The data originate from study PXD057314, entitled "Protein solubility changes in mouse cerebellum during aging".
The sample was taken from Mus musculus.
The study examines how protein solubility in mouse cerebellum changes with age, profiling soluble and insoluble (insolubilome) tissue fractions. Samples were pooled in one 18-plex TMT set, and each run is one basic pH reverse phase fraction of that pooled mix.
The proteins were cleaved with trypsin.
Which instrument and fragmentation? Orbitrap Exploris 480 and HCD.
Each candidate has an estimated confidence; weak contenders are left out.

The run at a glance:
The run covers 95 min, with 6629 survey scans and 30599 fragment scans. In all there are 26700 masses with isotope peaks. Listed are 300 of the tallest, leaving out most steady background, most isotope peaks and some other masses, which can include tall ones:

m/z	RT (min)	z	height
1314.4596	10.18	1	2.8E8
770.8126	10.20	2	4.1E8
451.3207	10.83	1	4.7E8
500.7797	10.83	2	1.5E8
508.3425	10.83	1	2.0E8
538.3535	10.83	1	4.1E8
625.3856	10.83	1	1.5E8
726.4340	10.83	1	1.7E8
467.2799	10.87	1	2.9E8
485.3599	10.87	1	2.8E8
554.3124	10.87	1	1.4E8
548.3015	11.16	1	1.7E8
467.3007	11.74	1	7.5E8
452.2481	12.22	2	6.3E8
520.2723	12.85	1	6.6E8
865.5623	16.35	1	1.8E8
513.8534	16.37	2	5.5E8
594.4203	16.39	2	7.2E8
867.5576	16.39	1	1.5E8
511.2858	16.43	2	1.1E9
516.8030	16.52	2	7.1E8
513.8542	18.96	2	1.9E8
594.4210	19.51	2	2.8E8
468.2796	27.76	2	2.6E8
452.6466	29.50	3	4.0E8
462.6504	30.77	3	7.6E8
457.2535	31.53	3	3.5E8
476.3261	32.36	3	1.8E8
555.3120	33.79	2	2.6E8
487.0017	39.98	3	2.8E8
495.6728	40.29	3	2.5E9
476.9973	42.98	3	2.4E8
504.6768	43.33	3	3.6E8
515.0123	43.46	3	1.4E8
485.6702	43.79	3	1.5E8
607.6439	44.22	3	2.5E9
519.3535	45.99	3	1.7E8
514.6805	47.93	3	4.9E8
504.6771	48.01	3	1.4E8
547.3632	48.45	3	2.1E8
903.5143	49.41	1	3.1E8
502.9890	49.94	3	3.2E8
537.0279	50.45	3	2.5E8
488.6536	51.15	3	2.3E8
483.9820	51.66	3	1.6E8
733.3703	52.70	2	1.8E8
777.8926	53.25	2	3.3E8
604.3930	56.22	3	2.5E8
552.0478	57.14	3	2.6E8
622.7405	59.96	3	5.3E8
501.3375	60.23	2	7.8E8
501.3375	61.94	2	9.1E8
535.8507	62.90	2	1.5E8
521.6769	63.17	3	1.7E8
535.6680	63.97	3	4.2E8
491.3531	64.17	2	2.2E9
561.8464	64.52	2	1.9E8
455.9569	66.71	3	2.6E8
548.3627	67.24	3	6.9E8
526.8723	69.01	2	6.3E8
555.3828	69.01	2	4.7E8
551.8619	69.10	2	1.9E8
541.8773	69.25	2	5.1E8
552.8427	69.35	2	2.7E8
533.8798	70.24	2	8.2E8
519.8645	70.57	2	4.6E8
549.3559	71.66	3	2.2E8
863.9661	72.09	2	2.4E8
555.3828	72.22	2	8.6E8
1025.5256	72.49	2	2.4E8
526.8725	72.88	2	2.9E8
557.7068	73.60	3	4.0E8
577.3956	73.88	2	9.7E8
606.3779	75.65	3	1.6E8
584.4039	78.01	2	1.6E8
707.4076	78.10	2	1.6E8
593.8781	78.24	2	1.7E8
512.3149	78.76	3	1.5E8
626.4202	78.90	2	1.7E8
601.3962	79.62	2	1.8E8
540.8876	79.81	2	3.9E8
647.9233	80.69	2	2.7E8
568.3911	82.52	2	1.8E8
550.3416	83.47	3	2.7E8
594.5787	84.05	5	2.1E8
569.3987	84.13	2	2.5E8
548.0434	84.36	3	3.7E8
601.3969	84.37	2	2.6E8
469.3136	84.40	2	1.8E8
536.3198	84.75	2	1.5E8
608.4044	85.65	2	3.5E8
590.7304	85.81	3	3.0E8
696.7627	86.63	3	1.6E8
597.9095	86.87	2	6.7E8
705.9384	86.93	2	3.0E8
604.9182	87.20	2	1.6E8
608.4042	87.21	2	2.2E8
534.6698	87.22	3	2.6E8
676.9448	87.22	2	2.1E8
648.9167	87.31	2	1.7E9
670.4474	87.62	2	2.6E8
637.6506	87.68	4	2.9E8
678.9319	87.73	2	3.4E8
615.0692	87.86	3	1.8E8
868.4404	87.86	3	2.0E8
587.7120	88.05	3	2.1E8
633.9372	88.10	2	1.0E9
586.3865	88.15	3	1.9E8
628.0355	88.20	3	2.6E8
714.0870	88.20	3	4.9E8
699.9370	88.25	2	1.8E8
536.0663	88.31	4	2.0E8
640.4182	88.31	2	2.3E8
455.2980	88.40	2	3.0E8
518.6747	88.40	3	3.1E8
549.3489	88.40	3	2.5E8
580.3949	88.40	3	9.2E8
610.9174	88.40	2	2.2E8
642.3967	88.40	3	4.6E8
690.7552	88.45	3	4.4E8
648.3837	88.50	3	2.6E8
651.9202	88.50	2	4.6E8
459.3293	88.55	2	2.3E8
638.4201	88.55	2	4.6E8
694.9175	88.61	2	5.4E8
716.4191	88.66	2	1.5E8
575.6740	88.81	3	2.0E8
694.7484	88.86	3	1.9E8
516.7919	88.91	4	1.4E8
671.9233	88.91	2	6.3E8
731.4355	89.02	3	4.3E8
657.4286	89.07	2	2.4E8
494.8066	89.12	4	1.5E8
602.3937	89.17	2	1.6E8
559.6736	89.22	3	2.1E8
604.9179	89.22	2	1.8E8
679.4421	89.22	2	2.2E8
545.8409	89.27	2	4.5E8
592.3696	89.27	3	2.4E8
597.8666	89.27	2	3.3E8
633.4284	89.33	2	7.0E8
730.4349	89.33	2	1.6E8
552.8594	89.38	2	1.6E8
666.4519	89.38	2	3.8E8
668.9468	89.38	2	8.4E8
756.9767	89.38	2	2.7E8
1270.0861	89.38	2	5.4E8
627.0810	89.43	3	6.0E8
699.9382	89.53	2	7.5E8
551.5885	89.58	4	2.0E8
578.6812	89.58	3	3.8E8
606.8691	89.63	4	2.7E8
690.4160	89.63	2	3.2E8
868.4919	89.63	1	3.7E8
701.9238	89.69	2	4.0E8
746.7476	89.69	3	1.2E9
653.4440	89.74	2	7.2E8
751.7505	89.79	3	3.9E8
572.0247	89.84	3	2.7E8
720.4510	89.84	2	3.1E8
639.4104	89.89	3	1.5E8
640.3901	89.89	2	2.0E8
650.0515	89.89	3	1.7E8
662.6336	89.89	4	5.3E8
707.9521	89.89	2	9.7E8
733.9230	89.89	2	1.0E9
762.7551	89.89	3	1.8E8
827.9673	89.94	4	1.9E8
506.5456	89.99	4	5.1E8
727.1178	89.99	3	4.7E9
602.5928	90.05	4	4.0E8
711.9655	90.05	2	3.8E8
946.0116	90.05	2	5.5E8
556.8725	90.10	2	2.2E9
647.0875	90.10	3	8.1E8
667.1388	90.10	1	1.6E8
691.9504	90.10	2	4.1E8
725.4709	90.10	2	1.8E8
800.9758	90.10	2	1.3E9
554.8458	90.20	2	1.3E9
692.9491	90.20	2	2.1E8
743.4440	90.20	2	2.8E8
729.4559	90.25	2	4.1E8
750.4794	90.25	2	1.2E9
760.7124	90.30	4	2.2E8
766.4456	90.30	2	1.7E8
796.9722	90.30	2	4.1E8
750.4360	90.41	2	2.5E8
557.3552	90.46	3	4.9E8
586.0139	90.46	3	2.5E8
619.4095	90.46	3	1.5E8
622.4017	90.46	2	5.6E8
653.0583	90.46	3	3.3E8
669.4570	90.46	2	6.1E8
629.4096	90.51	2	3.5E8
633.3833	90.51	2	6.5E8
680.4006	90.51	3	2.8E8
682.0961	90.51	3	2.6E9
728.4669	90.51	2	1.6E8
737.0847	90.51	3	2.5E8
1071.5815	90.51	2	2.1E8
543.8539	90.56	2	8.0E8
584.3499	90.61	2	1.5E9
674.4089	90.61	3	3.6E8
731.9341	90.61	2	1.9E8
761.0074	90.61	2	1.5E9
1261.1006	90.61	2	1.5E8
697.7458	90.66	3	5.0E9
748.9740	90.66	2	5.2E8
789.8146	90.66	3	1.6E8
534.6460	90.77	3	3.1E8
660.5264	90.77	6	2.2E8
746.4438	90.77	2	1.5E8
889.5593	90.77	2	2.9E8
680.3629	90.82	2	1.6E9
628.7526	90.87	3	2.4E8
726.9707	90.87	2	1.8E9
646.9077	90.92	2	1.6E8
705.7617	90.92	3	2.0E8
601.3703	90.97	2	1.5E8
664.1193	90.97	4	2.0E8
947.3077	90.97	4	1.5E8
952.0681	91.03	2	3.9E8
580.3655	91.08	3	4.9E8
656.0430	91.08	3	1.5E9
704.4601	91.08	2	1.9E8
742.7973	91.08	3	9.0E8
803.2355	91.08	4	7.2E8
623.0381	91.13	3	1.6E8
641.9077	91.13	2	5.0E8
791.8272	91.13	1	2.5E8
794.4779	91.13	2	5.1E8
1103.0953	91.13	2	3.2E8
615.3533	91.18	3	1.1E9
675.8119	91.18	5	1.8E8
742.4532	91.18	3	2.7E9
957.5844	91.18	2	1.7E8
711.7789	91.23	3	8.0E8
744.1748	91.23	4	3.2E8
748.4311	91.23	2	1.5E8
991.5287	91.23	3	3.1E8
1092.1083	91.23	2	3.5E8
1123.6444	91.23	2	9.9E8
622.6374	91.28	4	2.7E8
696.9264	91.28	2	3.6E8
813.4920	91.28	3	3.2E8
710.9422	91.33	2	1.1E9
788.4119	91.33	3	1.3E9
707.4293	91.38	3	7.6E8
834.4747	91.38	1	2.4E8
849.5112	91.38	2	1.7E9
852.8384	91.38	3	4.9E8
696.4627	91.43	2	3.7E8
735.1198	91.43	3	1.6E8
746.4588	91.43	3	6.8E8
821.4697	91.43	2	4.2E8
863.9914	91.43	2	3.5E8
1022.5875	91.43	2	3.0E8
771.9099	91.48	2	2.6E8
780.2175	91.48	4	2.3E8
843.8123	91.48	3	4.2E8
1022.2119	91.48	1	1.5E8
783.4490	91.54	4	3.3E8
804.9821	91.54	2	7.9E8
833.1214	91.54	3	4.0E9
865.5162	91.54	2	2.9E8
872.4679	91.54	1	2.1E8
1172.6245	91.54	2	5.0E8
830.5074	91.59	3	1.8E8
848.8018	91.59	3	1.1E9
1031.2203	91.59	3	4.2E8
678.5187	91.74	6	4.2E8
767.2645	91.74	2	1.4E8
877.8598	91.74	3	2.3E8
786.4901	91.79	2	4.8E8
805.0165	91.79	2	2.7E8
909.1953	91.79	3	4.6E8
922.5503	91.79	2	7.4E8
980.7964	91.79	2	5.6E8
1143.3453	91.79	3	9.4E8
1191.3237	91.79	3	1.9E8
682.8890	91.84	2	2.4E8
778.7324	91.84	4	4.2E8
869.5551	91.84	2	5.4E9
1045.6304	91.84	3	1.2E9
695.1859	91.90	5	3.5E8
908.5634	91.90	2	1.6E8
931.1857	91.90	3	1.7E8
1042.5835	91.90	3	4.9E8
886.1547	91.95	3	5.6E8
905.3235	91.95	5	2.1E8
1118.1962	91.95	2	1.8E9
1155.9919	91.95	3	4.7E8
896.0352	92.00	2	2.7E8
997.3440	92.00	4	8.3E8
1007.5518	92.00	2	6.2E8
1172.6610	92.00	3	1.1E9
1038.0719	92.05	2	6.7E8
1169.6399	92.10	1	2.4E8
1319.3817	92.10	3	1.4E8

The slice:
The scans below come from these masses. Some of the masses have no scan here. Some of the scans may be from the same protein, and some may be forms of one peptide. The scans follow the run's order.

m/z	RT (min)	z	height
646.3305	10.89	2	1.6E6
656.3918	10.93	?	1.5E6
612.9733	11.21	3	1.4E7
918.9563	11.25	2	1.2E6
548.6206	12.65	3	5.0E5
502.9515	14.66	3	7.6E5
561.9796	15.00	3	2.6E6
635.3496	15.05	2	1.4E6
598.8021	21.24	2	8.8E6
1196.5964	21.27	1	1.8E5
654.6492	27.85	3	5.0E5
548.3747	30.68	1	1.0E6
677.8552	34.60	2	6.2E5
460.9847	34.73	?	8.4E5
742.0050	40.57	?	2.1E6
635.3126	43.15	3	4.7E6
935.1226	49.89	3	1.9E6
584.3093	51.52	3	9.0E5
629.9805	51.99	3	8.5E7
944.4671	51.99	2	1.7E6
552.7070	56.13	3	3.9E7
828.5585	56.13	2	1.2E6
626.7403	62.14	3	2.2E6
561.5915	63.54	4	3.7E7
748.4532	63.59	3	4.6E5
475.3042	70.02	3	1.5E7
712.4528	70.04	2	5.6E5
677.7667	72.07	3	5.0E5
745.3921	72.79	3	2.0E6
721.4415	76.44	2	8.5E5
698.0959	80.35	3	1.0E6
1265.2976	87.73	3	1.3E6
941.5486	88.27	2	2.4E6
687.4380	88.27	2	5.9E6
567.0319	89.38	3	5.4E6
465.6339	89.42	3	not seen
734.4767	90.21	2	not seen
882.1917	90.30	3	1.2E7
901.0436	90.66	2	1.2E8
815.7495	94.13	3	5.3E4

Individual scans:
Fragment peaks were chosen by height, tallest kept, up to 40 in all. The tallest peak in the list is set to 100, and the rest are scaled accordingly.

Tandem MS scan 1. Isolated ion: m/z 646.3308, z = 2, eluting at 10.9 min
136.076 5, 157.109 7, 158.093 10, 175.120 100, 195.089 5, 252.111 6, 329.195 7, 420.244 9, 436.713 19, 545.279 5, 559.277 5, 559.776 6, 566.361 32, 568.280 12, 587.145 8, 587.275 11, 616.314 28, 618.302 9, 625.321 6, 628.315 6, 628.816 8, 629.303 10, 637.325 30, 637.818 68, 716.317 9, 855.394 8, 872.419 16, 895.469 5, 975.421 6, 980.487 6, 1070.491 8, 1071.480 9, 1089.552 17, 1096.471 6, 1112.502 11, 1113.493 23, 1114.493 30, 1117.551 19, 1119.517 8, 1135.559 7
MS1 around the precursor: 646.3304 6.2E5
First choice: [+304.2071]-DRESMGHR (confidence 98%)
From: Heterogeneous nuclear ribonucleoprotein F (Hnrnpf, Q9Z2X1)
Peak labels: 157.109: y1-H2O, 158.093: y1-NH3, 175.120: y1, 195.089: int GH, 420.244: b1, 436.713: y7²⁺, 559.277: b7²⁺, 559.776: b7²⁺ 13C, 587.275: y5, 637.325: precursor-H2O²⁺, 637.818: precursor-NH3²⁺, 716.317: y6, 855.394: y7-NH3, 872.419: y7, 980.487: b6, 1089.552: a7, 1117.551: b7

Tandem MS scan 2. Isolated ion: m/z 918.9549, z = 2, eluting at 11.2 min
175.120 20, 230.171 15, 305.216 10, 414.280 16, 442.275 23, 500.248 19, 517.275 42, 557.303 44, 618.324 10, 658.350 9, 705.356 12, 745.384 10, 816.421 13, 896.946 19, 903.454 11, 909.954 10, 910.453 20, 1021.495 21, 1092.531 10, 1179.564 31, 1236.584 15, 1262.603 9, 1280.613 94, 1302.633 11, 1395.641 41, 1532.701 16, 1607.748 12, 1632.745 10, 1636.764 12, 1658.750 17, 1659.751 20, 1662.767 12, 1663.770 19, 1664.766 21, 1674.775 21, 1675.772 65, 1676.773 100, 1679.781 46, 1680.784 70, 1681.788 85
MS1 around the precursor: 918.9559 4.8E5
First choice: [+304.2071]-HDTSASTQSTPASSR (confidence 99%)
From: Spectrin beta chain, non-erythrocytic 1 (Sptbn1, Q62261)
Peak labels: 175.120: y1, 305.216: cleaved tag, 414.280: a1, 442.275: b1, 500.248: y5-NH3, 517.275: y5, 557.303: b2, 618.324: y6, 658.350: b3, 705.356: y7, 745.384: b4, 816.421: b5, 903.454: b6, 909.954: precursor-H2O²⁺, 910.453: precursor-H2O²⁺ 13C, 1021.495: y10, 1092.531: y11, 1179.564: y12, 1262.603: y13-H2O, 1280.613: y13, 1302.633: b10-H2O, 1395.641: y14

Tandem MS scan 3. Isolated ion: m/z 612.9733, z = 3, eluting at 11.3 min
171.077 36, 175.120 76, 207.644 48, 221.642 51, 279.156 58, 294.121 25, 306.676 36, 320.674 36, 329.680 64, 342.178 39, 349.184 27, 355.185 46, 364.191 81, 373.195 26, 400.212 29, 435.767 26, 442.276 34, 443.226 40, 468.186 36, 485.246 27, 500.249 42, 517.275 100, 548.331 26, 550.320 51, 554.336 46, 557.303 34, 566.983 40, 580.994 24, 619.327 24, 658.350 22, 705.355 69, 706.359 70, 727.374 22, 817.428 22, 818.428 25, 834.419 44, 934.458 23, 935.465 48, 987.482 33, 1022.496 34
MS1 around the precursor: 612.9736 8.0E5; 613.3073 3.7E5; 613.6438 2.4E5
Same neutral mass as scan 2, in a different charge state and at about the same time. Recurring here: scan 2's b1, b2, b3, y1, y5 and y7.
First choice: [+304.2071]-HDTSASTQSTPASSR (confidence 99%)
From: Spectrin beta chain, non-erythrocytic 1 (Sptbn1, Q62261)
Peak labels: 175.120: y1, 221.642: b1²⁺, 279.156: b2²⁺, 320.674: b3-H2O²⁺, 329.680: b3²⁺, 349.184: y3, 364.191: b4-H2O²⁺, 373.195: b4²⁺, 442.276: b1, 443.226: b6-H2O²⁺, 500.249: y5-NH3, 517.275: y5, 557.303: b2, 658.350: b3, 705.355: y7, 727.374: b4-H2O, 934.458: y9

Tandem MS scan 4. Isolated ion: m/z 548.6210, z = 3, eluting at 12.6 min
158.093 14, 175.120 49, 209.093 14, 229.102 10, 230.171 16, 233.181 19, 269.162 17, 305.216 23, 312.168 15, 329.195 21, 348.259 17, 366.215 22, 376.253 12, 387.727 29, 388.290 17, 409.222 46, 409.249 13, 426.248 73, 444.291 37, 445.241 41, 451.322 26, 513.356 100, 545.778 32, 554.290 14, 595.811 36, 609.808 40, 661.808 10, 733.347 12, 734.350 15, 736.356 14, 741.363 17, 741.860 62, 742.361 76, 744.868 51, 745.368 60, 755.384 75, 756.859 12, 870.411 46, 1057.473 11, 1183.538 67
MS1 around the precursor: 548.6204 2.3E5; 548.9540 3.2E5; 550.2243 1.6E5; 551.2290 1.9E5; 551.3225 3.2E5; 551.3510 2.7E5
First choice: [+304.2071]-RPTDDSNQPPGR (confidence 99%)
From: Dip2c protein (Dip2c, B2RQ71)
Peak labels: 158.093: y1-NH3, 175.120: y1, 305.216: cleaved tag, 312.168: y3-NH3, 329.195: y3, 387.727: b4²⁺, 409.222: y4-NH3, 426.248: y4, 445.241: b5²⁺, 545.778: b7²⁺, 609.808: b8²⁺, 755.384: y7, 870.411: y8, 1183.538: y11

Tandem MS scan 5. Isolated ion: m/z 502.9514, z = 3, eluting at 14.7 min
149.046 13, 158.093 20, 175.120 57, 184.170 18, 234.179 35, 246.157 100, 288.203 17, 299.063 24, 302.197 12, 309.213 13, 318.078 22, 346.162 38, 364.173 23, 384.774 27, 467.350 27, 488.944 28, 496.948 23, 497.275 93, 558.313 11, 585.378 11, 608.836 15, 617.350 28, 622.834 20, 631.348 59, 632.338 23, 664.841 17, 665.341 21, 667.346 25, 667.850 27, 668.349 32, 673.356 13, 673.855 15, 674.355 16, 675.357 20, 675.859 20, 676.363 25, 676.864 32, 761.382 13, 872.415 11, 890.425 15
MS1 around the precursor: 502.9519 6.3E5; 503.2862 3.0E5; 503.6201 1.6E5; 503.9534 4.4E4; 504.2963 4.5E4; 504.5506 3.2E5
First choice: [+304.2071]-RREESLGEAR (confidence 99%)
From: Spectrin beta chain (Sptbn2, Q68FG2)
Peak labels: 158.093: y1-NH3, 175.120: y1, 246.157: y2, 309.213: b2²⁺, 496.948: precursor-H2O³⁺, 497.275: precursor-NH3³⁺, 558.313: b7-NH3²⁺, 622.834: b8-NH3²⁺, 631.348: b8²⁺, 632.338: y6, 761.382: y7, 872.415: y8-H2O, 890.425: y8

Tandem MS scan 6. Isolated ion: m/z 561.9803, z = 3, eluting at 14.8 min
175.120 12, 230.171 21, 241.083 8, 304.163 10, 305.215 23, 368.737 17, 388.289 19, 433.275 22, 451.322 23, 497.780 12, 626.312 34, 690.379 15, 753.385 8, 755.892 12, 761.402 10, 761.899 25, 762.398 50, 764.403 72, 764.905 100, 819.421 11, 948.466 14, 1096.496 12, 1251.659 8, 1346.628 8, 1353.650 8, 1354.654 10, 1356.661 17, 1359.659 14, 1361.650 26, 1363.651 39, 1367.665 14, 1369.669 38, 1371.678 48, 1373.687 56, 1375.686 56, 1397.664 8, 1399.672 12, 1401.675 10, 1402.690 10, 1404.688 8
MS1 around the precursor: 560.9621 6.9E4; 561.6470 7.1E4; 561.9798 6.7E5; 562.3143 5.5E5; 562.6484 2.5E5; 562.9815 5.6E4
First choice: [+304.2071]-QQEEEERK[+304.2071] (confidence 90%)
From: Spectrin beta chain, non-erythrocytic 1 (Sptbn1, Q62261)
Peak labels: 305.215: cleaved tag, 368.737: y3²⁺, 433.275: b1, 451.322: y1, 497.780: y5²⁺, 690.379: b3, 819.421: b4, 948.466: b5, 1251.659: y7

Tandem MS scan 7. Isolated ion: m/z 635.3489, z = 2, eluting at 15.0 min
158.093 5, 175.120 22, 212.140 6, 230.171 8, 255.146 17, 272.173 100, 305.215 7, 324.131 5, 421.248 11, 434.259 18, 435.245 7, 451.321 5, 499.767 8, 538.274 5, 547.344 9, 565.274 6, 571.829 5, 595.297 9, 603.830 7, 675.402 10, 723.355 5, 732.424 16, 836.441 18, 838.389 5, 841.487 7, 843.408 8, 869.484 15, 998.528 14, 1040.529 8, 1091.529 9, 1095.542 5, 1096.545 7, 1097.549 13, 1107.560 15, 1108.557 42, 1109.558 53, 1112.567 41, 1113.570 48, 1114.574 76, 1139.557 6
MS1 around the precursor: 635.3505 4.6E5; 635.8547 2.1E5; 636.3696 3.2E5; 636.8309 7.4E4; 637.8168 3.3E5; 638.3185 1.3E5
First choice: [+304.2071]-EIQGHEPR (confidence 99%)
From: Spectrin beta chain (Sptbn2, Q68FG2)
Peak labels: 158.093: y1-NH3, 175.120: y1, 255.146: y2-NH3, 272.173: y2, 305.215: cleaved tag, 324.131: int GHE, 434.259: b1, 435.245: b5²⁺, 499.767: b6²⁺, 538.274: y4, 547.344: b2, 595.297: y5, 675.402: b3, 723.355: y6, 732.424: b4, 836.441: y7, 841.487: a5, 869.484: b5, 998.528: b6

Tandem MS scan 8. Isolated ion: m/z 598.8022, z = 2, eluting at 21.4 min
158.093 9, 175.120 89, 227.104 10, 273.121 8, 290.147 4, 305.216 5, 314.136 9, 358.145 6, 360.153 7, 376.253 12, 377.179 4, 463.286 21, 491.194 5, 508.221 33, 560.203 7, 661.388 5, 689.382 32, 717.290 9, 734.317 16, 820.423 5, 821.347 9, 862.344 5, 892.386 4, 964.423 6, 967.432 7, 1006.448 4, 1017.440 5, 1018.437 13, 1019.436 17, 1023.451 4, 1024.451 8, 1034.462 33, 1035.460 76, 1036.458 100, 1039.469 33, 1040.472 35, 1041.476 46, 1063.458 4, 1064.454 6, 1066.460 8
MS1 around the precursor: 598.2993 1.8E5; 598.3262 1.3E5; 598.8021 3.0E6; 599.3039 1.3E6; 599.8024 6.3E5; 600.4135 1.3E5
First choice: [+304.2071]-ASPEMSDR (confidence 99%)
From: ELKS/Rab6-interacting/CAST family member 1 (Erc1, Q99MI1)
Peak labels: 158.093: y1-NH3, 175.120: y1, 273.121: y2-NH3, 290.147: y2, 305.216: cleaved tag, 314.136: int SPE, 358.145: int PEM, 360.153: y3-NH3, 376.253: b1, 377.179: y3, 463.286: b2, 491.194: y4-NH3, 508.221: y4, 560.203: int PEMSD, 661.388: a4, 689.382: b4, 717.290: y6-NH3, 734.317: y6, 820.423: b5, 821.347: y7

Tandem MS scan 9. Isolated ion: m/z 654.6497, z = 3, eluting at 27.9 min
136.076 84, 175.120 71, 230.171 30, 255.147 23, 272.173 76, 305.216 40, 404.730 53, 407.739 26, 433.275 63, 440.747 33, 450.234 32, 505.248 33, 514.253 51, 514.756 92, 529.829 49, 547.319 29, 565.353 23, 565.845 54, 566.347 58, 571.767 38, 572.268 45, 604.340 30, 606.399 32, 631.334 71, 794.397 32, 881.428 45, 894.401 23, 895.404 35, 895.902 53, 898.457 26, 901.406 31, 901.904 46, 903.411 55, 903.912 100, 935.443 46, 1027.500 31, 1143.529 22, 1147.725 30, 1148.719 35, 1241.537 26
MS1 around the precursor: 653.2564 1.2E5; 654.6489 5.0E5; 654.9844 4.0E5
First choice: [+304.2071]-QNGTDDESYGYRPR (confidence 99%)
From: FRY like transcription coactivator (Fryl, F8VQ05)
Peak labels: 136.076: immonium Y, 175.120: y1, 255.147: y2-NH3, 272.173: y2, 305.216: cleaved tag, 433.275: b1, 505.248: y8-H2O²⁺, 514.253: y8²⁺, 547.319: b2, 571.767: y9²⁺, 572.268: y9²⁺ 13C, 604.340: b3, 631.334: y5-NH3, 794.397: y6-NH3, 881.428: y7-NH3, 898.457: y7, 935.443: b6, 1027.500: y8

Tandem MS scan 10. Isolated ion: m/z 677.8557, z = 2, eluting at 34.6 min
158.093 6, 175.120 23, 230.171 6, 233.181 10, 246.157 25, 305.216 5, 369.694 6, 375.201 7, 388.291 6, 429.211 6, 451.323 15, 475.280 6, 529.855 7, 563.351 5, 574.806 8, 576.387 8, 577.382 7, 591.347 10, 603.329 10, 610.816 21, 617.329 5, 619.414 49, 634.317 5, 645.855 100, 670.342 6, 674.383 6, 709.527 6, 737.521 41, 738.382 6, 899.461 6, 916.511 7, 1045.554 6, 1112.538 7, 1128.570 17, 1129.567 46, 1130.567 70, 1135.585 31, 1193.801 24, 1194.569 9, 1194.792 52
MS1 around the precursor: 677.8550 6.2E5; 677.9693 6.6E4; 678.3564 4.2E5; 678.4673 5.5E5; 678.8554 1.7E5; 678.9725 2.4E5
First choice: [+304.2071]-SAQM[+15.9949]LEEAR (confidence 90%)
From: ELKS/Rab6-interacting/CAST family member 1 (Erc1, Q99MI1)
Peak labels: 158.093: y1-NH3, 175.120: y1, 246.157: y2, 305.216: cleaved tag, 375.201: y3, 563.351: a3, 591.347: b3, 617.329: y5, 645.855: precursor-CH4SO²⁺, 674.383: b4-CH4SO, 738.382: b4, 899.461: y8-CH4SO, 916.511: b6-CH4SO, 1045.554: b7-CH4SO

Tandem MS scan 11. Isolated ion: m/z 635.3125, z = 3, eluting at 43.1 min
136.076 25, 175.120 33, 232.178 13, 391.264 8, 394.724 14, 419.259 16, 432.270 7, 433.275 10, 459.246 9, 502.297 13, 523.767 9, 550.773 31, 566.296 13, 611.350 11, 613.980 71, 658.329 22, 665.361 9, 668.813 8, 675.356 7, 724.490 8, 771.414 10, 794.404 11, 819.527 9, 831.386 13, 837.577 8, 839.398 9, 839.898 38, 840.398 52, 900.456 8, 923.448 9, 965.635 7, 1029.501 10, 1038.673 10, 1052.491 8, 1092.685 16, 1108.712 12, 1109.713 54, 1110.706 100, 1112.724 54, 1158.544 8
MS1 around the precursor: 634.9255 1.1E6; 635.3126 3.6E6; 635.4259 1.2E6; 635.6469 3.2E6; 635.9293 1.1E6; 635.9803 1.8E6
First choice: [+304.2071]-NM[+15.9949]YEEEINETRR (confidence 99%)
From: Lamin-B1 (Lmnb1, P14733)
Peak labels: 136.076: immonium Y, 175.120: y1, 391.264: a1, 394.724: y6²⁺, 419.259: b1, 432.270: y3, 459.246: y7²⁺, 502.297: b2-CH4SO, 523.767: y8²⁺, 566.296: b2, 613.980: precursor-CH4SO³⁺, 658.329: y5-NH3, 665.361: b3-CH4SO, 675.356: y5, 771.414: y6-NH3, 794.404: b4-CH4SO, 840.398: b4-H2O, 900.456: y7-NH3, 923.448: b5-CH4SO, 1029.501: y8-NH3, 1052.491: b6-CH4SO, 1158.544: y9-NH3

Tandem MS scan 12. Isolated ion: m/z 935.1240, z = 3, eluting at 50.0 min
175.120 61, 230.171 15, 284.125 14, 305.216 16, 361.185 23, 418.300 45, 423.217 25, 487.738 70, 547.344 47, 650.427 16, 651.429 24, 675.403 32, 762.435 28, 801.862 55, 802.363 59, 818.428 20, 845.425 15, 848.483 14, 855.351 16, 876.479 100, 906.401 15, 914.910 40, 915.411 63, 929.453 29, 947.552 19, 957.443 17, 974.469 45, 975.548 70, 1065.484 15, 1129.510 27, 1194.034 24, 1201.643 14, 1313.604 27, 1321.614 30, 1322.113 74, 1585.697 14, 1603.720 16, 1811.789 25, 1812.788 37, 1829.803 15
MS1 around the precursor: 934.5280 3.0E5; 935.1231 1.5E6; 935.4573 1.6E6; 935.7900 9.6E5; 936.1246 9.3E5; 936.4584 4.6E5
First choice: [+304.2071]-LEQSNVPEGPGSGTGDESSGPRGER (confidence 90%)
From: Spectrin beta chain (Sptbn2, Q68FG2)
Peak labels: 175.120: y1, 284.125: int PEG, 305.216: cleaved tag, 361.185: y3, 418.300: b1, 423.217: y8²⁺, 487.738: y9²⁺, 547.344: b2, 675.403: b3, 762.435: b4, 801.862: y17²⁺, 802.363: y17²⁺ 13C, 845.425: y8, 848.483: a5, 876.479: b5, 906.401: y19-NH3²⁺, 914.910: y19²⁺, 915.411: y19²⁺ 13C, 929.453: precursor-NH3³⁺, 947.552: a6, 957.443: y9-NH3, 974.469: y9, 975.548: b6, 1201.643: b8, 1585.697: y17-NH3, 1811.789: y19-NH3, 1812.788: y19-NH3 13C

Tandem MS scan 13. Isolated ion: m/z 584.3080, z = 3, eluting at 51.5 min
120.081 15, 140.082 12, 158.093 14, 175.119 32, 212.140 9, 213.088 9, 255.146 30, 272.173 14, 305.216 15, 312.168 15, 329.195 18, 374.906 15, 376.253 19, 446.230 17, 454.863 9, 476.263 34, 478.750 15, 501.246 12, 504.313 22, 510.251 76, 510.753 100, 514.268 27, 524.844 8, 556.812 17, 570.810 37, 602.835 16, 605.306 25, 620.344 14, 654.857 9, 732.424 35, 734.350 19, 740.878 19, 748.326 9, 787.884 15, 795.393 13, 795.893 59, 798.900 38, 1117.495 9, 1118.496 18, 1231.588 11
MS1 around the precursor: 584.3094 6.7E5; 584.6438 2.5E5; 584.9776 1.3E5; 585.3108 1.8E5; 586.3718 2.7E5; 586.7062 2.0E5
First choice: [+304.2071]-AQIDEREEFGPR (confidence 99%)
From: G patch domain-containing protein 1 (Gpatch1, Q9DBM1)
Peak labels: 120.081: immonium F, 158.093: y1-NH3, 175.119: y1, 255.146: y2-NH3, 272.173: y2, 305.216: cleaved tag, 312.168: y3-NH3, 329.195: y3, 376.253: b1, 476.263: y4, 501.246: y8-H2O²⁺, 504.313: b2, 510.251: y8²⁺, 514.268: int IDER, 605.306: y5, 732.424: b4, 734.350: y6, 1117.495: y9-NH3

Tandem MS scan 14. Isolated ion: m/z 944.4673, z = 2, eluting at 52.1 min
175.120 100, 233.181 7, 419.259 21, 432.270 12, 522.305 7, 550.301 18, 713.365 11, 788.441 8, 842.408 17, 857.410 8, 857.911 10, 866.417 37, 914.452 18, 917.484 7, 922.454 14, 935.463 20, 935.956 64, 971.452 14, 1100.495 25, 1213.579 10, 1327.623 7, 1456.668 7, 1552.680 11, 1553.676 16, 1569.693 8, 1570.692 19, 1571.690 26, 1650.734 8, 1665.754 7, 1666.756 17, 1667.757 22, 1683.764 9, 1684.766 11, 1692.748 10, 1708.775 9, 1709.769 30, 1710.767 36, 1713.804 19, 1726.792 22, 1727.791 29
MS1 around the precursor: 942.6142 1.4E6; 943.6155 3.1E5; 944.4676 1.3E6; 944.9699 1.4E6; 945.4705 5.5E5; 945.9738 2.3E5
Compared with scan 11, the neutral mass is about 16.00 Da lighter. The peaks in common include that scan's b1, y1 and y3. Moved by the same mass: scan 11's b2 to 550.301.
First choice: [+304.2071]-NMYEEEINETRR (confidence 99%)
From: Lamin-B1 (Lmnb1, P14733)
Peak labels: 175.120: y1, 419.259: b1, 432.270: y3, 522.305: a2, 550.301: b2, 713.365: b3, 788.441: y6, 842.408: b4, 857.410: b11²⁺, 857.911: b11²⁺ 13C, 917.484: y7, 935.463: precursor-H2O²⁺, 935.956: precursor-NH3²⁺, 971.452: b5, 1100.495: b6, 1213.579: b7, 1327.623: b8, 1456.668: b9, 1713.804: b11

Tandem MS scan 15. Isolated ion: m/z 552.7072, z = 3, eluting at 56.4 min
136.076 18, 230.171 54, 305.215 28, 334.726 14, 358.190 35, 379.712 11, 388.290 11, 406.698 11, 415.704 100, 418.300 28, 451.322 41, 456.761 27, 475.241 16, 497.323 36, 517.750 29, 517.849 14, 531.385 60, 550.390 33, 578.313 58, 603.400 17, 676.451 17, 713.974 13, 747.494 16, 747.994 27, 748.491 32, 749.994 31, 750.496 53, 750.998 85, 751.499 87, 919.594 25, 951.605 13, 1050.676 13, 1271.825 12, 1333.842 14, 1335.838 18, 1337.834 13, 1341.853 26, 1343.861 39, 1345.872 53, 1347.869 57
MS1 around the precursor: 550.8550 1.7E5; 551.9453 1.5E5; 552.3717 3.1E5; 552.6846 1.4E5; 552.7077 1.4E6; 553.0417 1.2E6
First choice: [+304.2071]-K[+304.2071]GAQIVK[+304.2071] (confidence 90%)
From: Ankyrin-1 (Ank1, Q02357)
Peak labels: 305.215: cleaved tag, 451.322: y1, 497.323: b4²⁺, 550.390: y2, 603.400: b6²⁺, 919.594: y6

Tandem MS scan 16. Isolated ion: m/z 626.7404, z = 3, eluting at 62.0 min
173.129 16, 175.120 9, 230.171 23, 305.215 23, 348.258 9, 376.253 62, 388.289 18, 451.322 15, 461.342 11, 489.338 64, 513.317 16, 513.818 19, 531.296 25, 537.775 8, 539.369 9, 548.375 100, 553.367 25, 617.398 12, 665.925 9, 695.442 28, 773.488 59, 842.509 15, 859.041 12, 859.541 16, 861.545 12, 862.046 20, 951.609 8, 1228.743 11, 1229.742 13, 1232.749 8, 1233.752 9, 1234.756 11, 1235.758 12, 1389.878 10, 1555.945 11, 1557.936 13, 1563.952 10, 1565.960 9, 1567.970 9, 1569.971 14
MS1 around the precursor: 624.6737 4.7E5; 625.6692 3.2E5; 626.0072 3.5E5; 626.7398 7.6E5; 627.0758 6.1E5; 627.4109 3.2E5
First choice: [+304.2071]-AIPSK[+304.2071]PQPK[+304.2071] (confidence 99%)
From: Msx2-interacting protein (Spen, A2ADB0)
Peak labels: 305.215: cleaved tag, 348.258: a1, 376.253: b1, 451.322: y1, 461.342: a2, 489.338: b2, 548.375: y2, 553.367: b5²⁺, 617.398: int PSK[+304.2071], 665.925: b7²⁺, 695.442: y7²⁺, 773.488: y4, 842.509: int PSK[+304.2071]PQ, 1389.878: y7

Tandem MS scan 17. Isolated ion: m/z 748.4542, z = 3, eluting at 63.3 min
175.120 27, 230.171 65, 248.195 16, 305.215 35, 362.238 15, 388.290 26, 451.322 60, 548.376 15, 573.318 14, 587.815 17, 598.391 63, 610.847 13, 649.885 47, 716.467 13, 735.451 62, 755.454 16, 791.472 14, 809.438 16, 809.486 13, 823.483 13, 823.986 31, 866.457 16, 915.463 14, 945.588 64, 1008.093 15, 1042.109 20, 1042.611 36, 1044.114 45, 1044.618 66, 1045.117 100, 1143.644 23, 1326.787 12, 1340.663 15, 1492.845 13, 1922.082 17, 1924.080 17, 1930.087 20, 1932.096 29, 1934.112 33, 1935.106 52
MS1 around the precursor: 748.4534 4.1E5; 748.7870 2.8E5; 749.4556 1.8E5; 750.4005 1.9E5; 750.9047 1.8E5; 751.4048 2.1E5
First choice: [+304.2071]-GTGSTTGK[+304.2071]PLHFK[+304.2071] (confidence 99%)
From: Peptidyl-prolyl cis-trans isomerase D (Ppid, Q9CR16)
Peak labels: 305.215: cleaved tag, 362.238: b1, 451.322: y1, 598.391: y2, 649.885: b8²⁺, 735.451: y3, 809.438: b6, 823.483: b11²⁺, 866.457: b7, 945.588: y5

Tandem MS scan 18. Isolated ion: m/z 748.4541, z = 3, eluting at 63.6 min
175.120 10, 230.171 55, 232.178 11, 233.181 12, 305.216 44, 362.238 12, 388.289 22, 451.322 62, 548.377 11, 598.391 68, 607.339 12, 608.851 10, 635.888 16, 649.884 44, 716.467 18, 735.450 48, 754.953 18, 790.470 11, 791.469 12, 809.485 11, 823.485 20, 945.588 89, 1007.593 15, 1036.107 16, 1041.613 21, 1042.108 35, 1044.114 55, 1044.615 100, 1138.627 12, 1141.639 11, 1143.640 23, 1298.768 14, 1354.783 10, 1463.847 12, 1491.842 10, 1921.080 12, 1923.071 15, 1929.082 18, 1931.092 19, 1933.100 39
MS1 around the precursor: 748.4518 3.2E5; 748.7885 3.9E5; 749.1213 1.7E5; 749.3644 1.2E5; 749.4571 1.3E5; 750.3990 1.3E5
Same precursor as scan 17 and at about the same time. Shared peaks include that scan's b1, b8²⁺, b11²⁺, y1, y2, y3 and y5.
First choice: [+304.2071]-GTGSTTGK[+304.2071]PLHFK[+304.2071] (confidence 99%)
From: Peptidyl-prolyl cis-trans isomerase D (Ppid, Q9CR16)
Peak labels: 305.216: cleaved tag, 362.238: b1, 451.322: y1, 598.391: y2, 607.339: b4, 649.884: b8²⁺, 735.450: y3, 754.953: b10²⁺, 823.485: b11²⁺, 945.588: y5, 1298.768: b8

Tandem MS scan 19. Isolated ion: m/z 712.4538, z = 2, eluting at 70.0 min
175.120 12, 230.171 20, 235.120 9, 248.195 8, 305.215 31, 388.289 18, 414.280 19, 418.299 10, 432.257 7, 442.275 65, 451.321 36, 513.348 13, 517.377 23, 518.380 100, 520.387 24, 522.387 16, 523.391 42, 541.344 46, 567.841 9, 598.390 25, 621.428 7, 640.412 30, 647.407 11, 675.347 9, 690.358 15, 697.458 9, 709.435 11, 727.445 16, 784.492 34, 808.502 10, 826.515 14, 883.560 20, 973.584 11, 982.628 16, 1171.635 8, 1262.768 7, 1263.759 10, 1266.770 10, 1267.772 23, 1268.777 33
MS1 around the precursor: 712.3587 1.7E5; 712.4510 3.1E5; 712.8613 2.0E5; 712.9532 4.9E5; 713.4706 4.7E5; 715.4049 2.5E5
First choice: [+304.2071]-HVVSVFK[+304.2071] (confidence 99%)
From: FRY like transcription coactivator (Fryl, F8VQ05)
Peak labels: 305.215: cleaved tag, 414.280: a1, 442.275: b1, 451.321: y1, 513.348: a2, 541.344: b2, 598.390: y2, 640.412: b3, 697.458: y3, 709.435: b4-H2O, 727.445: b4, 784.492: y4, 808.502: b5-H2O, 826.515: b5, 883.560: y5, 973.584: b6, 982.628: y6

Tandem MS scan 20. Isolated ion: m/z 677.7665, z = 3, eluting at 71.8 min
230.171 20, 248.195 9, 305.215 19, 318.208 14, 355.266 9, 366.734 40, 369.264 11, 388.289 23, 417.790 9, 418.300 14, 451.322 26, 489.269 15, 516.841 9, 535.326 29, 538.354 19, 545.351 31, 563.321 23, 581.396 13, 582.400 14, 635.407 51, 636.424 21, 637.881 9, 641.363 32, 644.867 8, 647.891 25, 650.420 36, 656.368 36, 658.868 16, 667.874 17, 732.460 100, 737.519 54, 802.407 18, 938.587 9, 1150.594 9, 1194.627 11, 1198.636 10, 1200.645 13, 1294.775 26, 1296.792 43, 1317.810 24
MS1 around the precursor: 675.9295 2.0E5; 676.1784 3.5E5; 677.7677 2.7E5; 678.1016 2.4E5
First choice: [+304.2071]-K[+304.2071]PPTGPLPPSK[+304.2071] (confidence 99%)
From: Protein PRRC2A (Prrc2a, Q7TSC1)
Peak labels: 305.215: cleaved tag, 318.208: y3²⁺, 366.734: y4²⁺, 369.264: b1²⁺, 417.790: b2²⁺, 451.322: y1, 516.841: b4²⁺, 538.354: y2, 545.351: b5²⁺, 563.321: int PPTGPL, 635.407: y3, 647.891: y10²⁺, 650.420: b7²⁺, 732.460: y4, 737.519: b1, 1294.775: y10

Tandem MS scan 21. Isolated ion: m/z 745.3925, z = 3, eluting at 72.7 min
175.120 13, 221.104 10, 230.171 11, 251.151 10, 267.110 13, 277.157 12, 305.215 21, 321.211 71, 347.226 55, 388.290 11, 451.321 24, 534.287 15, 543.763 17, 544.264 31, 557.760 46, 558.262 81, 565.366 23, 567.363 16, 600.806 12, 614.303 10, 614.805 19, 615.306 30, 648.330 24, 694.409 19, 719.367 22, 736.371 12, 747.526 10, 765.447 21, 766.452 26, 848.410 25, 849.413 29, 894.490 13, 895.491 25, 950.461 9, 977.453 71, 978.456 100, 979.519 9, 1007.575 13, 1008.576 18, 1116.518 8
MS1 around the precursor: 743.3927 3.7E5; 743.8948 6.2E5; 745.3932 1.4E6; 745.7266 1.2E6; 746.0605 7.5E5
First choice: [+304.2071]-NDNAEEHLLEAENK[+304.2071] (confidence 99%)
From: B-cell receptor-associated protein 29 (Bcap29, Q61334)
Peak labels: 305.215: cleaved tag, 451.321: y1, 534.287: b2, 557.760: b7²⁺, 565.366: y2, 614.303: b8²⁺, 648.330: b3, 694.409: y3, 719.367: b4, 765.447: y4, 848.410: b5, 894.490: y5, 977.453: b6, 1007.575: y6

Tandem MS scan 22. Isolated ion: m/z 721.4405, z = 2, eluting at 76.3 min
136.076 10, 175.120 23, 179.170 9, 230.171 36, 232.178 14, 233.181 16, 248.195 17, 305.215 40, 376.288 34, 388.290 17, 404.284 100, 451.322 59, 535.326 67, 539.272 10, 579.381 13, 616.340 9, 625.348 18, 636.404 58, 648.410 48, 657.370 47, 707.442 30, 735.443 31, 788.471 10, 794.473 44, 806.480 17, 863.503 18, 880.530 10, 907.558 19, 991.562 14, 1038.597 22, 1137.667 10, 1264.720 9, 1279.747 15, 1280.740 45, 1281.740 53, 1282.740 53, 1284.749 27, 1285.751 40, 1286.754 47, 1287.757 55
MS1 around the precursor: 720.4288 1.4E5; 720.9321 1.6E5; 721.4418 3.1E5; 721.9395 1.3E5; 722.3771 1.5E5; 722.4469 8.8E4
First choice: [+304.2071]-VMLSAGQK[+304.2071] (confidence 99%)
From: Tensin-1 (Tns1, E9Q0S6)
Peak labels: 305.215: cleaved tag, 376.288: a1, 404.284: b1, 451.322: y1, 535.326: b2, 579.381: y2, 636.404: y3, 648.410: b3, 707.442: y4, 735.443: b4, 788.471: b5-H2O, 794.473: y5, 806.480: b5, 863.503: b6, 907.558: y6, 991.562: b7, 1038.597: y7

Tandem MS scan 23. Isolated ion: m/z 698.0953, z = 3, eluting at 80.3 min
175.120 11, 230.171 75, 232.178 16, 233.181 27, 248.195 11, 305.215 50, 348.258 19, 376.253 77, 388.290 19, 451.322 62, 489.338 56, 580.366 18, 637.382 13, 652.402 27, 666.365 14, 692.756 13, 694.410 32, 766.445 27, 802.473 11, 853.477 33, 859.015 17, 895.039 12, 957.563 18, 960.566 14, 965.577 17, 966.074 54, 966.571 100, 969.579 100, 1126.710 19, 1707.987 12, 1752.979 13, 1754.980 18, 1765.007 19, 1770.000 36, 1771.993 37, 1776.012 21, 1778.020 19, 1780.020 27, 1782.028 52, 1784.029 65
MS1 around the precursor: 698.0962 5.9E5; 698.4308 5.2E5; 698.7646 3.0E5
First choice: [+304.2071]-ALYNSIK[+304.2071]NEK[+304.2071] (confidence 99%)
From: PH and SEC7 domain-containing protein 3 (Psd3, Q2PFD7)
Peak labels: 305.215: cleaved tag, 348.258: a1, 376.253: b1, 451.322: y1, 489.338: b2, 580.366: y2, 652.402: b3, 694.410: y3, 766.445: b4, 802.473: y8²⁺, 853.477: b5, 859.015: y9²⁺, 966.571: b6, 1126.710: y4

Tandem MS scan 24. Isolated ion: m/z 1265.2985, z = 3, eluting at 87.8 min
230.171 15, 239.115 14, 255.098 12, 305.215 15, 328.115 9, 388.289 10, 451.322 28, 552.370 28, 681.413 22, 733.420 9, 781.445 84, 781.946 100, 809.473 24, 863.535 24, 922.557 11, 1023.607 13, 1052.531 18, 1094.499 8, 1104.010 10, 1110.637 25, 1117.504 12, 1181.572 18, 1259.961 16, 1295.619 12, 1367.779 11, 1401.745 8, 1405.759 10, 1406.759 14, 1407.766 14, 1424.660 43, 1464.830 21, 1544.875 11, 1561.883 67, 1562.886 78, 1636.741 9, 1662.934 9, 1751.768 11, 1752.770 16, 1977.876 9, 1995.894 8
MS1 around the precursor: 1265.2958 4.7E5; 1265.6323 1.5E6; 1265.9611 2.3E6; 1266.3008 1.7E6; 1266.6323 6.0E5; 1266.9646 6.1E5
First choice: [+42.0106]-TEMSEK[+304.2071]ENEPDDAATHTPPGTVSTLQETK[+304.2071] (confidence 99%)
From: SH3 and cysteine-rich domain-containing protein 2 (Stac2, Q8R1B0)
Peak labels: 239.115: int TH, 255.098: b2-H2O, 305.215: cleaved tag, 328.115: int PDD, 451.322: y1, 552.370: y2, 681.413: y3, 781.445: y12²⁺, 781.946: y12²⁺ 13C, 809.473: y4, 922.557: y5, 1023.607: y6, 1052.531: b6, 1110.637: y7, 1181.572: b7, 1295.619: b8, 1367.779: y10, 1424.660: b9, 1464.830: y11, 1561.883: y12, 1562.886: y12 13C, 1636.741: b11, 1662.934: y13, 1751.768: b12, 1752.770: b12 13C, 1977.876: b15-NH3

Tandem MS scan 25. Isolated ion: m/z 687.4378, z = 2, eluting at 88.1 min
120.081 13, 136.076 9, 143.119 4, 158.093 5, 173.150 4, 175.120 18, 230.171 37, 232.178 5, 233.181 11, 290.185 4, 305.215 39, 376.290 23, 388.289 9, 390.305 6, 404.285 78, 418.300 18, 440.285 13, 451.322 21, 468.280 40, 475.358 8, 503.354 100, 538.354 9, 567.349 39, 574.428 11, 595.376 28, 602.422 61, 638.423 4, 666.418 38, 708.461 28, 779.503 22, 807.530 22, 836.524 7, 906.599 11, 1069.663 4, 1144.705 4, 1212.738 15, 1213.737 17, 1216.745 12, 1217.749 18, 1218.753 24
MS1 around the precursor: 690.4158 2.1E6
First choice: [+304.2071]-YVVLGSK[+304.2071] (confidence 99%)
From: N-terminal amino-acid N(alpha)-acetyltransferase NatA (Naa12, Q9CQX6)
Peak labels: 136.076: immonium Y, 305.215: cleaved tag, 440.285: a1, 451.322: y1, 468.280: b1, 538.354: y2, 567.349: b2, 595.376: y3, 638.423: a3, 666.418: b3, 708.461: y4, 779.503: b4, 807.530: y5, 836.524: b5, 906.599: y6

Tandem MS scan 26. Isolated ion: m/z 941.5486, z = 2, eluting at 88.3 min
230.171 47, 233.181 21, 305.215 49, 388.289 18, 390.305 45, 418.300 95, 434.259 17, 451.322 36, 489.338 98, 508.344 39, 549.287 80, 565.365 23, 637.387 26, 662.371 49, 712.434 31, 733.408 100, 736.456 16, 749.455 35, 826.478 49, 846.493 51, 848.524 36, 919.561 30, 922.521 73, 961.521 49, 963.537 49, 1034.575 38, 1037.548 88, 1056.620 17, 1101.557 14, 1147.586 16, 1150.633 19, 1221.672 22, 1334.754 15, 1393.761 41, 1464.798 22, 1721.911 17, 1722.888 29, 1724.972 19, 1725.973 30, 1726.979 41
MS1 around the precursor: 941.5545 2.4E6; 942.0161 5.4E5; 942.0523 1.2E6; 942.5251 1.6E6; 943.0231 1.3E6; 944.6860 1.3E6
First choice: [+304.2071]-IAPYVAHNFNK[+304.2071] (confidence 99%)
From: Pyruvate carboxylase, mitochondrial (Pc, Q05920)
Peak labels: 305.215: cleaved tag, 390.305: a1, 418.300: b1, 451.322: y1, 489.338: b2, 565.365: y2, 712.434: y3, 749.455: b4, 826.478: y4, 848.524: b5, 919.561: b6, 963.537: y5, 1034.575: y6, 1056.620: b7, 1393.761: y9, 1464.798: y10

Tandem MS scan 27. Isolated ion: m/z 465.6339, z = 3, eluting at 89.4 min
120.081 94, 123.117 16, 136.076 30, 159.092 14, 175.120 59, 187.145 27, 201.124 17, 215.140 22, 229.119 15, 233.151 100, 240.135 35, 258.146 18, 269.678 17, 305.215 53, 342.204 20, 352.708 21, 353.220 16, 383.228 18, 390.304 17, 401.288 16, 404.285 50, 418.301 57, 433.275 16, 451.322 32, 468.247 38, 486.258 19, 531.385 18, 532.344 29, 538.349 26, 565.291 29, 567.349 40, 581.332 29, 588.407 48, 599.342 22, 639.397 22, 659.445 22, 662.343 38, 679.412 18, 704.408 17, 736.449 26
First choice: [+304.2071]-LLGAPTHILR (confidence 99%)
From: Mediator of RNA polymerase II transcription subunit 14 (Med14, A2ABV5)
Peak labels: 175.120: y1, 269.678: y4²⁺, 305.215: cleaved tag, 390.304: a1, 401.288: y3, 418.301: b1, 531.385: b2, 538.349: y4, 588.407: b3, 639.397: y5, 659.445: b4, 736.449: y6

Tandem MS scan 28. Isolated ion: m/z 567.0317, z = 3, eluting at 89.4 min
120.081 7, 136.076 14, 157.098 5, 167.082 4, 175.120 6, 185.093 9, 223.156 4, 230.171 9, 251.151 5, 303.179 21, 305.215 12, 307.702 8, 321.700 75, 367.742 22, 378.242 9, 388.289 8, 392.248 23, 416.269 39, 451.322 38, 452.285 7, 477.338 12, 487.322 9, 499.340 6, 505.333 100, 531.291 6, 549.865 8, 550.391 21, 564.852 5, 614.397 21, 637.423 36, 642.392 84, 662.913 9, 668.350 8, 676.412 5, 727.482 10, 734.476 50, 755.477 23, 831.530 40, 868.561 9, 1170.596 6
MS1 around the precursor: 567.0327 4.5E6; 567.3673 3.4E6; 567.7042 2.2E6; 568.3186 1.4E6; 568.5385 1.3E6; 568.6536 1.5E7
First choice: [+304.2071]-SIHILPPSVK[+304.2071] (confidence 99%)
From: Leucine-rich repeat protein SHOC-2 (Shoc2, O88520)
Peak labels: 157.098: int PS-CO, 167.082: int PS-H2O, 185.093: int PS, 223.156: int IH-CO, 251.151: int IH, 305.215: cleaved tag, 321.700: b3²⁺, 367.742: y4²⁺, 378.242: b4²⁺, 392.248: b1, 416.269: y5²⁺, 451.322: y1, 477.338: a2, 487.322: b2-H2O, 505.333: b2, 550.391: y2, 614.397: a3, 637.423: y3, 642.392: b3, 727.482: a4, 734.476: y4, 755.477: b4, 831.530: y5, 868.561: b5

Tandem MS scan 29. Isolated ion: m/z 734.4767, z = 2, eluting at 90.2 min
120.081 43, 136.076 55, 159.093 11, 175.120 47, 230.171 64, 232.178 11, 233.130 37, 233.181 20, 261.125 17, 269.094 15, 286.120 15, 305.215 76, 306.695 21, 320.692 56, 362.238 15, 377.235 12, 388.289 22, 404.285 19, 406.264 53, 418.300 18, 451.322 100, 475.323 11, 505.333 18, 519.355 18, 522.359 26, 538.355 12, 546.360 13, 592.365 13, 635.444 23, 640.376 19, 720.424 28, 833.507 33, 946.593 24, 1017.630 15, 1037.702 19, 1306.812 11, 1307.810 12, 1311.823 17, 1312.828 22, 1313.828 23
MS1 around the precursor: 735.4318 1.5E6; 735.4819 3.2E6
First choice: [+304.2071]-TVSQLLAK[+304.2071] (confidence 99%)
From: Semaphorin-4D (Sema4d, O09126)
Peak labels: 305.215: cleaved tag, 406.264: b1, 451.322: y1, 505.333: b2, 522.359: y2, 592.365: b3, 635.444: y3, 720.424: b4, 833.507: b5, 946.593: b6, 1017.630: b7

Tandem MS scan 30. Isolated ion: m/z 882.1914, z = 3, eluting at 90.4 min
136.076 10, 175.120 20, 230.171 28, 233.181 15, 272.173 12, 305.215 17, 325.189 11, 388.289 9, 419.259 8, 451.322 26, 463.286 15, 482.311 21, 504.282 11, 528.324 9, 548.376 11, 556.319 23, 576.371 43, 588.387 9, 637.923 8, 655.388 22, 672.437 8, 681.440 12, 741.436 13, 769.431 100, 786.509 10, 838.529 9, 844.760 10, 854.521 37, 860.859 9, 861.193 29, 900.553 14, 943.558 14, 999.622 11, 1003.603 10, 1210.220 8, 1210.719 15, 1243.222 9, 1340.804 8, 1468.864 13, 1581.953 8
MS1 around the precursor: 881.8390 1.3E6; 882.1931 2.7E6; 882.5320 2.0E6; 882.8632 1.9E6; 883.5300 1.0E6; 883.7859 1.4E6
First choice: [+304.2071]-GTLPLNVIQM[+15.9949]SQQK[+304.2071]PLPR (confidence 90%)
From: Protein shisa-6 (Shisa6, Q3UH99)
Peak labels: 175.120: y1, 272.173: y2, 305.215: cleaved tag, 325.189: int PLN, 463.286: b2, 482.311: y4, 548.376: a3, 576.371: b3, 786.509: b5, 860.859: precursor-CH4SO³⁺, 900.553: b6, 999.622: b7, 1340.804: y9-CH4SO, 1468.864: y10-CH4SO, 1581.953: y11-CH4SO

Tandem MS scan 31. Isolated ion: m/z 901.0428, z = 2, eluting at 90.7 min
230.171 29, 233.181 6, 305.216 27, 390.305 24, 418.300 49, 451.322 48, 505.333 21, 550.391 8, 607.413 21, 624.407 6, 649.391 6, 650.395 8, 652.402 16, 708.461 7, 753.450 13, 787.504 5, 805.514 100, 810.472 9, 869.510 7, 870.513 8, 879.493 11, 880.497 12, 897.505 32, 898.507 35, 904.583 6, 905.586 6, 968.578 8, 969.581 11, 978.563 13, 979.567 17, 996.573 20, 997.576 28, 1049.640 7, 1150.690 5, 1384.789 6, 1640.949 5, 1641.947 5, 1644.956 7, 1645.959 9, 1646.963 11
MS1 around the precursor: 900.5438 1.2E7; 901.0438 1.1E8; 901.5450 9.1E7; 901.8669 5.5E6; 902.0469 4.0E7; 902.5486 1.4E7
First choice: [+304.2071]-ISFTGSVPTGVK[+304.2071] (confidence 99%)
From: 4-trimethylaminobutyraldehyde dehydrogenase (Aldh9a1, Q9JLJ2)
Peak labels: 305.216: cleaved tag, 390.305: a1, 418.300: b1, 451.322: y1, 505.333: b2, 550.391: y2, 607.413: y3, 624.407: a3, 652.402: b3, 708.461: y4, 753.450: b4, 787.504: y5-H2O, 805.514: y5, 810.472: b5, 869.510: a6, 870.513: a6 13C, 879.493: b6-H2O, 880.497: b6-H2O 13C, 897.505: b6, 898.507: b6 13C, 904.583: y6, 905.586: y6 13C, 968.578: a7, 978.563: b7-H2O, 996.573: b7

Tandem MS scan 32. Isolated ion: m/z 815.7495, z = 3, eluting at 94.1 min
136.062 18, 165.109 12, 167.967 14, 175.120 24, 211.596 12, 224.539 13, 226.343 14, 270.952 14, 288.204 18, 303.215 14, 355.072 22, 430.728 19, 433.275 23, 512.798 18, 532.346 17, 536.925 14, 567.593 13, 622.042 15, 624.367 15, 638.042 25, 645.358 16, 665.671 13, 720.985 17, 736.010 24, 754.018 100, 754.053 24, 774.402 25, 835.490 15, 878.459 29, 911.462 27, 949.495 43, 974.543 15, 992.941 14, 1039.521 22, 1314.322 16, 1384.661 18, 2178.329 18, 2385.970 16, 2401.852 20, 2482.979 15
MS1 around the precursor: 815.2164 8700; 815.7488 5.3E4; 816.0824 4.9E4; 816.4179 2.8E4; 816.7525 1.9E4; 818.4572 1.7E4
First choice: [+304.2071]-QVDSSGAIDTQQHEEVELR (confidence 99%)
From: Ankyrin-1 (Ank1, Q02357)
Peak labels: 175.120: y1, 288.204: y2, 433.275: b1, 532.346: b2, 645.358: y5, 774.402: y6, 878.459: b6, 911.462: y7, 949.495: b7, 1039.521: y8

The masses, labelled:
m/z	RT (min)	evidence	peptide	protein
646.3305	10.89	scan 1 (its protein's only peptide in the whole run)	[+304.2071]-DRESMGHR	Hnrnpf (rests on one peptide)
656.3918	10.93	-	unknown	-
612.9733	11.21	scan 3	[+304.2071]-HDTSASTQSTPASSR	Sptbn1
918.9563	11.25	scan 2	[+304.2071]-HDTSASTQSTPASSR	Sptbn1
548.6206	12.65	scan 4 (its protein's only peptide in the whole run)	[+304.2071]-RPTDDSNQPPGR	Dip2c (rests on one peptide)
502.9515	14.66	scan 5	[+304.2071]-RREESLGEAR	Sptbn2
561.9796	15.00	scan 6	[+304.2071]-QQEEEERK[+304.2071]	Sptbn1
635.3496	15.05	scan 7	[+304.2071]-EIQGHEPR	Sptbn2
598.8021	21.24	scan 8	[+304.2071]-ASPEMSDR	Erc1
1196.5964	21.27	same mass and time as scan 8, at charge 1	[+304.2071]-ASPEMSDR	Erc1
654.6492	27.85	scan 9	[+304.2071]-QNGTDDESYGYRPR	Fryl
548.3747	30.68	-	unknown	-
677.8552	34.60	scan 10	[+304.2071]-SAQM[+15.9949]LEEAR	Erc1
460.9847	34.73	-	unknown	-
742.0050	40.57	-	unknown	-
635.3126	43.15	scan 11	[+304.2071]-NM[+15.9949]YEEEINETRR	Lmnb1
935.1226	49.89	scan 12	[+304.2071]-LEQSNVPEGPGSGTGDESSGPRGER	Sptbn2
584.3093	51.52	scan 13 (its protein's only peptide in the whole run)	[+304.2071]-AQIDEREEFGPR	Gpatch1 (rests on one peptide)
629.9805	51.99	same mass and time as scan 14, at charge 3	[+304.2071]-NMYEEEINETRR	Lmnb1
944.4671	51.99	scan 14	[+304.2071]-NMYEEEINETRR	Lmnb1
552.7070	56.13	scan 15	[+304.2071]-K[+304.2071]GAQIVK[+304.2071]	Ank1
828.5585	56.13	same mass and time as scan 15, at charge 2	[+304.2071]-K[+304.2071]GAQIVK[+304.2071]	Ank1
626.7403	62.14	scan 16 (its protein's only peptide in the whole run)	[+304.2071]-AIPSK[+304.2071]PQPK[+304.2071]	Spen (rests on one peptide)
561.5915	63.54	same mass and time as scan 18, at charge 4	[+304.2071]-GTGSTTGK[+304.2071]PLHFK[+304.2071]	Ppid
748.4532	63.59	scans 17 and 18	[+304.2071]-GTGSTTGK[+304.2071]PLHFK[+304.2071]	Ppid
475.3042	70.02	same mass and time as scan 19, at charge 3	[+304.2071]-HVVSVFK[+304.2071]	Fryl
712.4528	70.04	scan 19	[+304.2071]-HVVSVFK[+304.2071]	Fryl
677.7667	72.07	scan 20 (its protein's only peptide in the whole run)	[+304.2071]-K[+304.2071]PPTGPLPPSK[+304.2071]	Prrc2a (rests on one peptide)
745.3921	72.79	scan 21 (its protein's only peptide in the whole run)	[+304.2071]-NDNAEEHLLEAENK[+304.2071]	Bcap29 (rests on one peptide)
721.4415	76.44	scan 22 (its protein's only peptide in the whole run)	[+304.2071]-VMLSAGQK[+304.2071]	Tns1 (rests on one peptide)
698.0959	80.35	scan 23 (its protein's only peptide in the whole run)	[+304.2071]-ALYNSIK[+304.2071]NEK[+304.2071]	Psd3 (rests on one peptide)
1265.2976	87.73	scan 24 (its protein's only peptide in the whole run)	[+42.0106]-TEMSEK[+304.2071]ENEPDDAATHTPPGTVSTLQETK[+304.2071]	Stac2 (rests on one peptide)
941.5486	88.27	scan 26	[+304.2071]-IAPYVAHNFNK[+304.2071]	Pc
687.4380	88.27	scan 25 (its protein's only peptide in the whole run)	[+304.2071]-YVVLGSK[+304.2071]	Naa12 (rests on one peptide)
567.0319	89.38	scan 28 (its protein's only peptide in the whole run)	[+304.2071]-SIHILPPSVK[+304.2071]	Shoc2 (rests on one peptide)
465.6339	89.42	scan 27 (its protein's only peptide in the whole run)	[+304.2071]-LLGAPTHILR	Med14 (rests on one peptide)
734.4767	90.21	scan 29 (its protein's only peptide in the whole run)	[+304.2071]-TVSQLLAK[+304.2071]	Sema4d (rests on one peptide)
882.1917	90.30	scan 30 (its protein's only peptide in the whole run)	[+304.2071]-GTLPLNVIQM[+15.9949]SQQK[+304.2071]PLPR	Shisa6 (rests on one peptide)
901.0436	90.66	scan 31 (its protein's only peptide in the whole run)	[+304.2071]-ISFTGSVPTGVK[+304.2071]	Aldh9a1 (rests on one peptide)
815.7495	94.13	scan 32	[+304.2071]-QVDSSGAIDTQQHEEVELR	Ank1

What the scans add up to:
- Scans 2, 3 and 6: 2 peptides of Spectrin beta chain, non-erythrocytic 1 (Sptbn1, Q62261). These scans cover residues 2090-2097 and 2310-2324 of its 2363 residues.
- Scans 5, 7 and 12: 3 peptides of Spectrin beta chain (Sptbn2, Q68FG2). These scans cover residues 1056-1065, 1536-1543 and 2158-2182 of its 2388 residues.
- Scans 8 and 10: 2 peptides of ELKS/Rab6-interacting/CAST family member 1 (Erc1, Q99MI1). These scans cover residues 729-736 and 811-819 of its 1120 residues.
- Scans 9 and 19: 2 peptides of FRY like transcription coactivator (Fryl, F8VQ05). These scans cover residues 85-98 and 1791-1797 of its 3007 residues.
- Scans 15 and 32: 2 peptides of Ankyrin-1 (Ank1, Q02357). These scans cover residues 1816-1834 and 1847-1853 of its 1862 residues.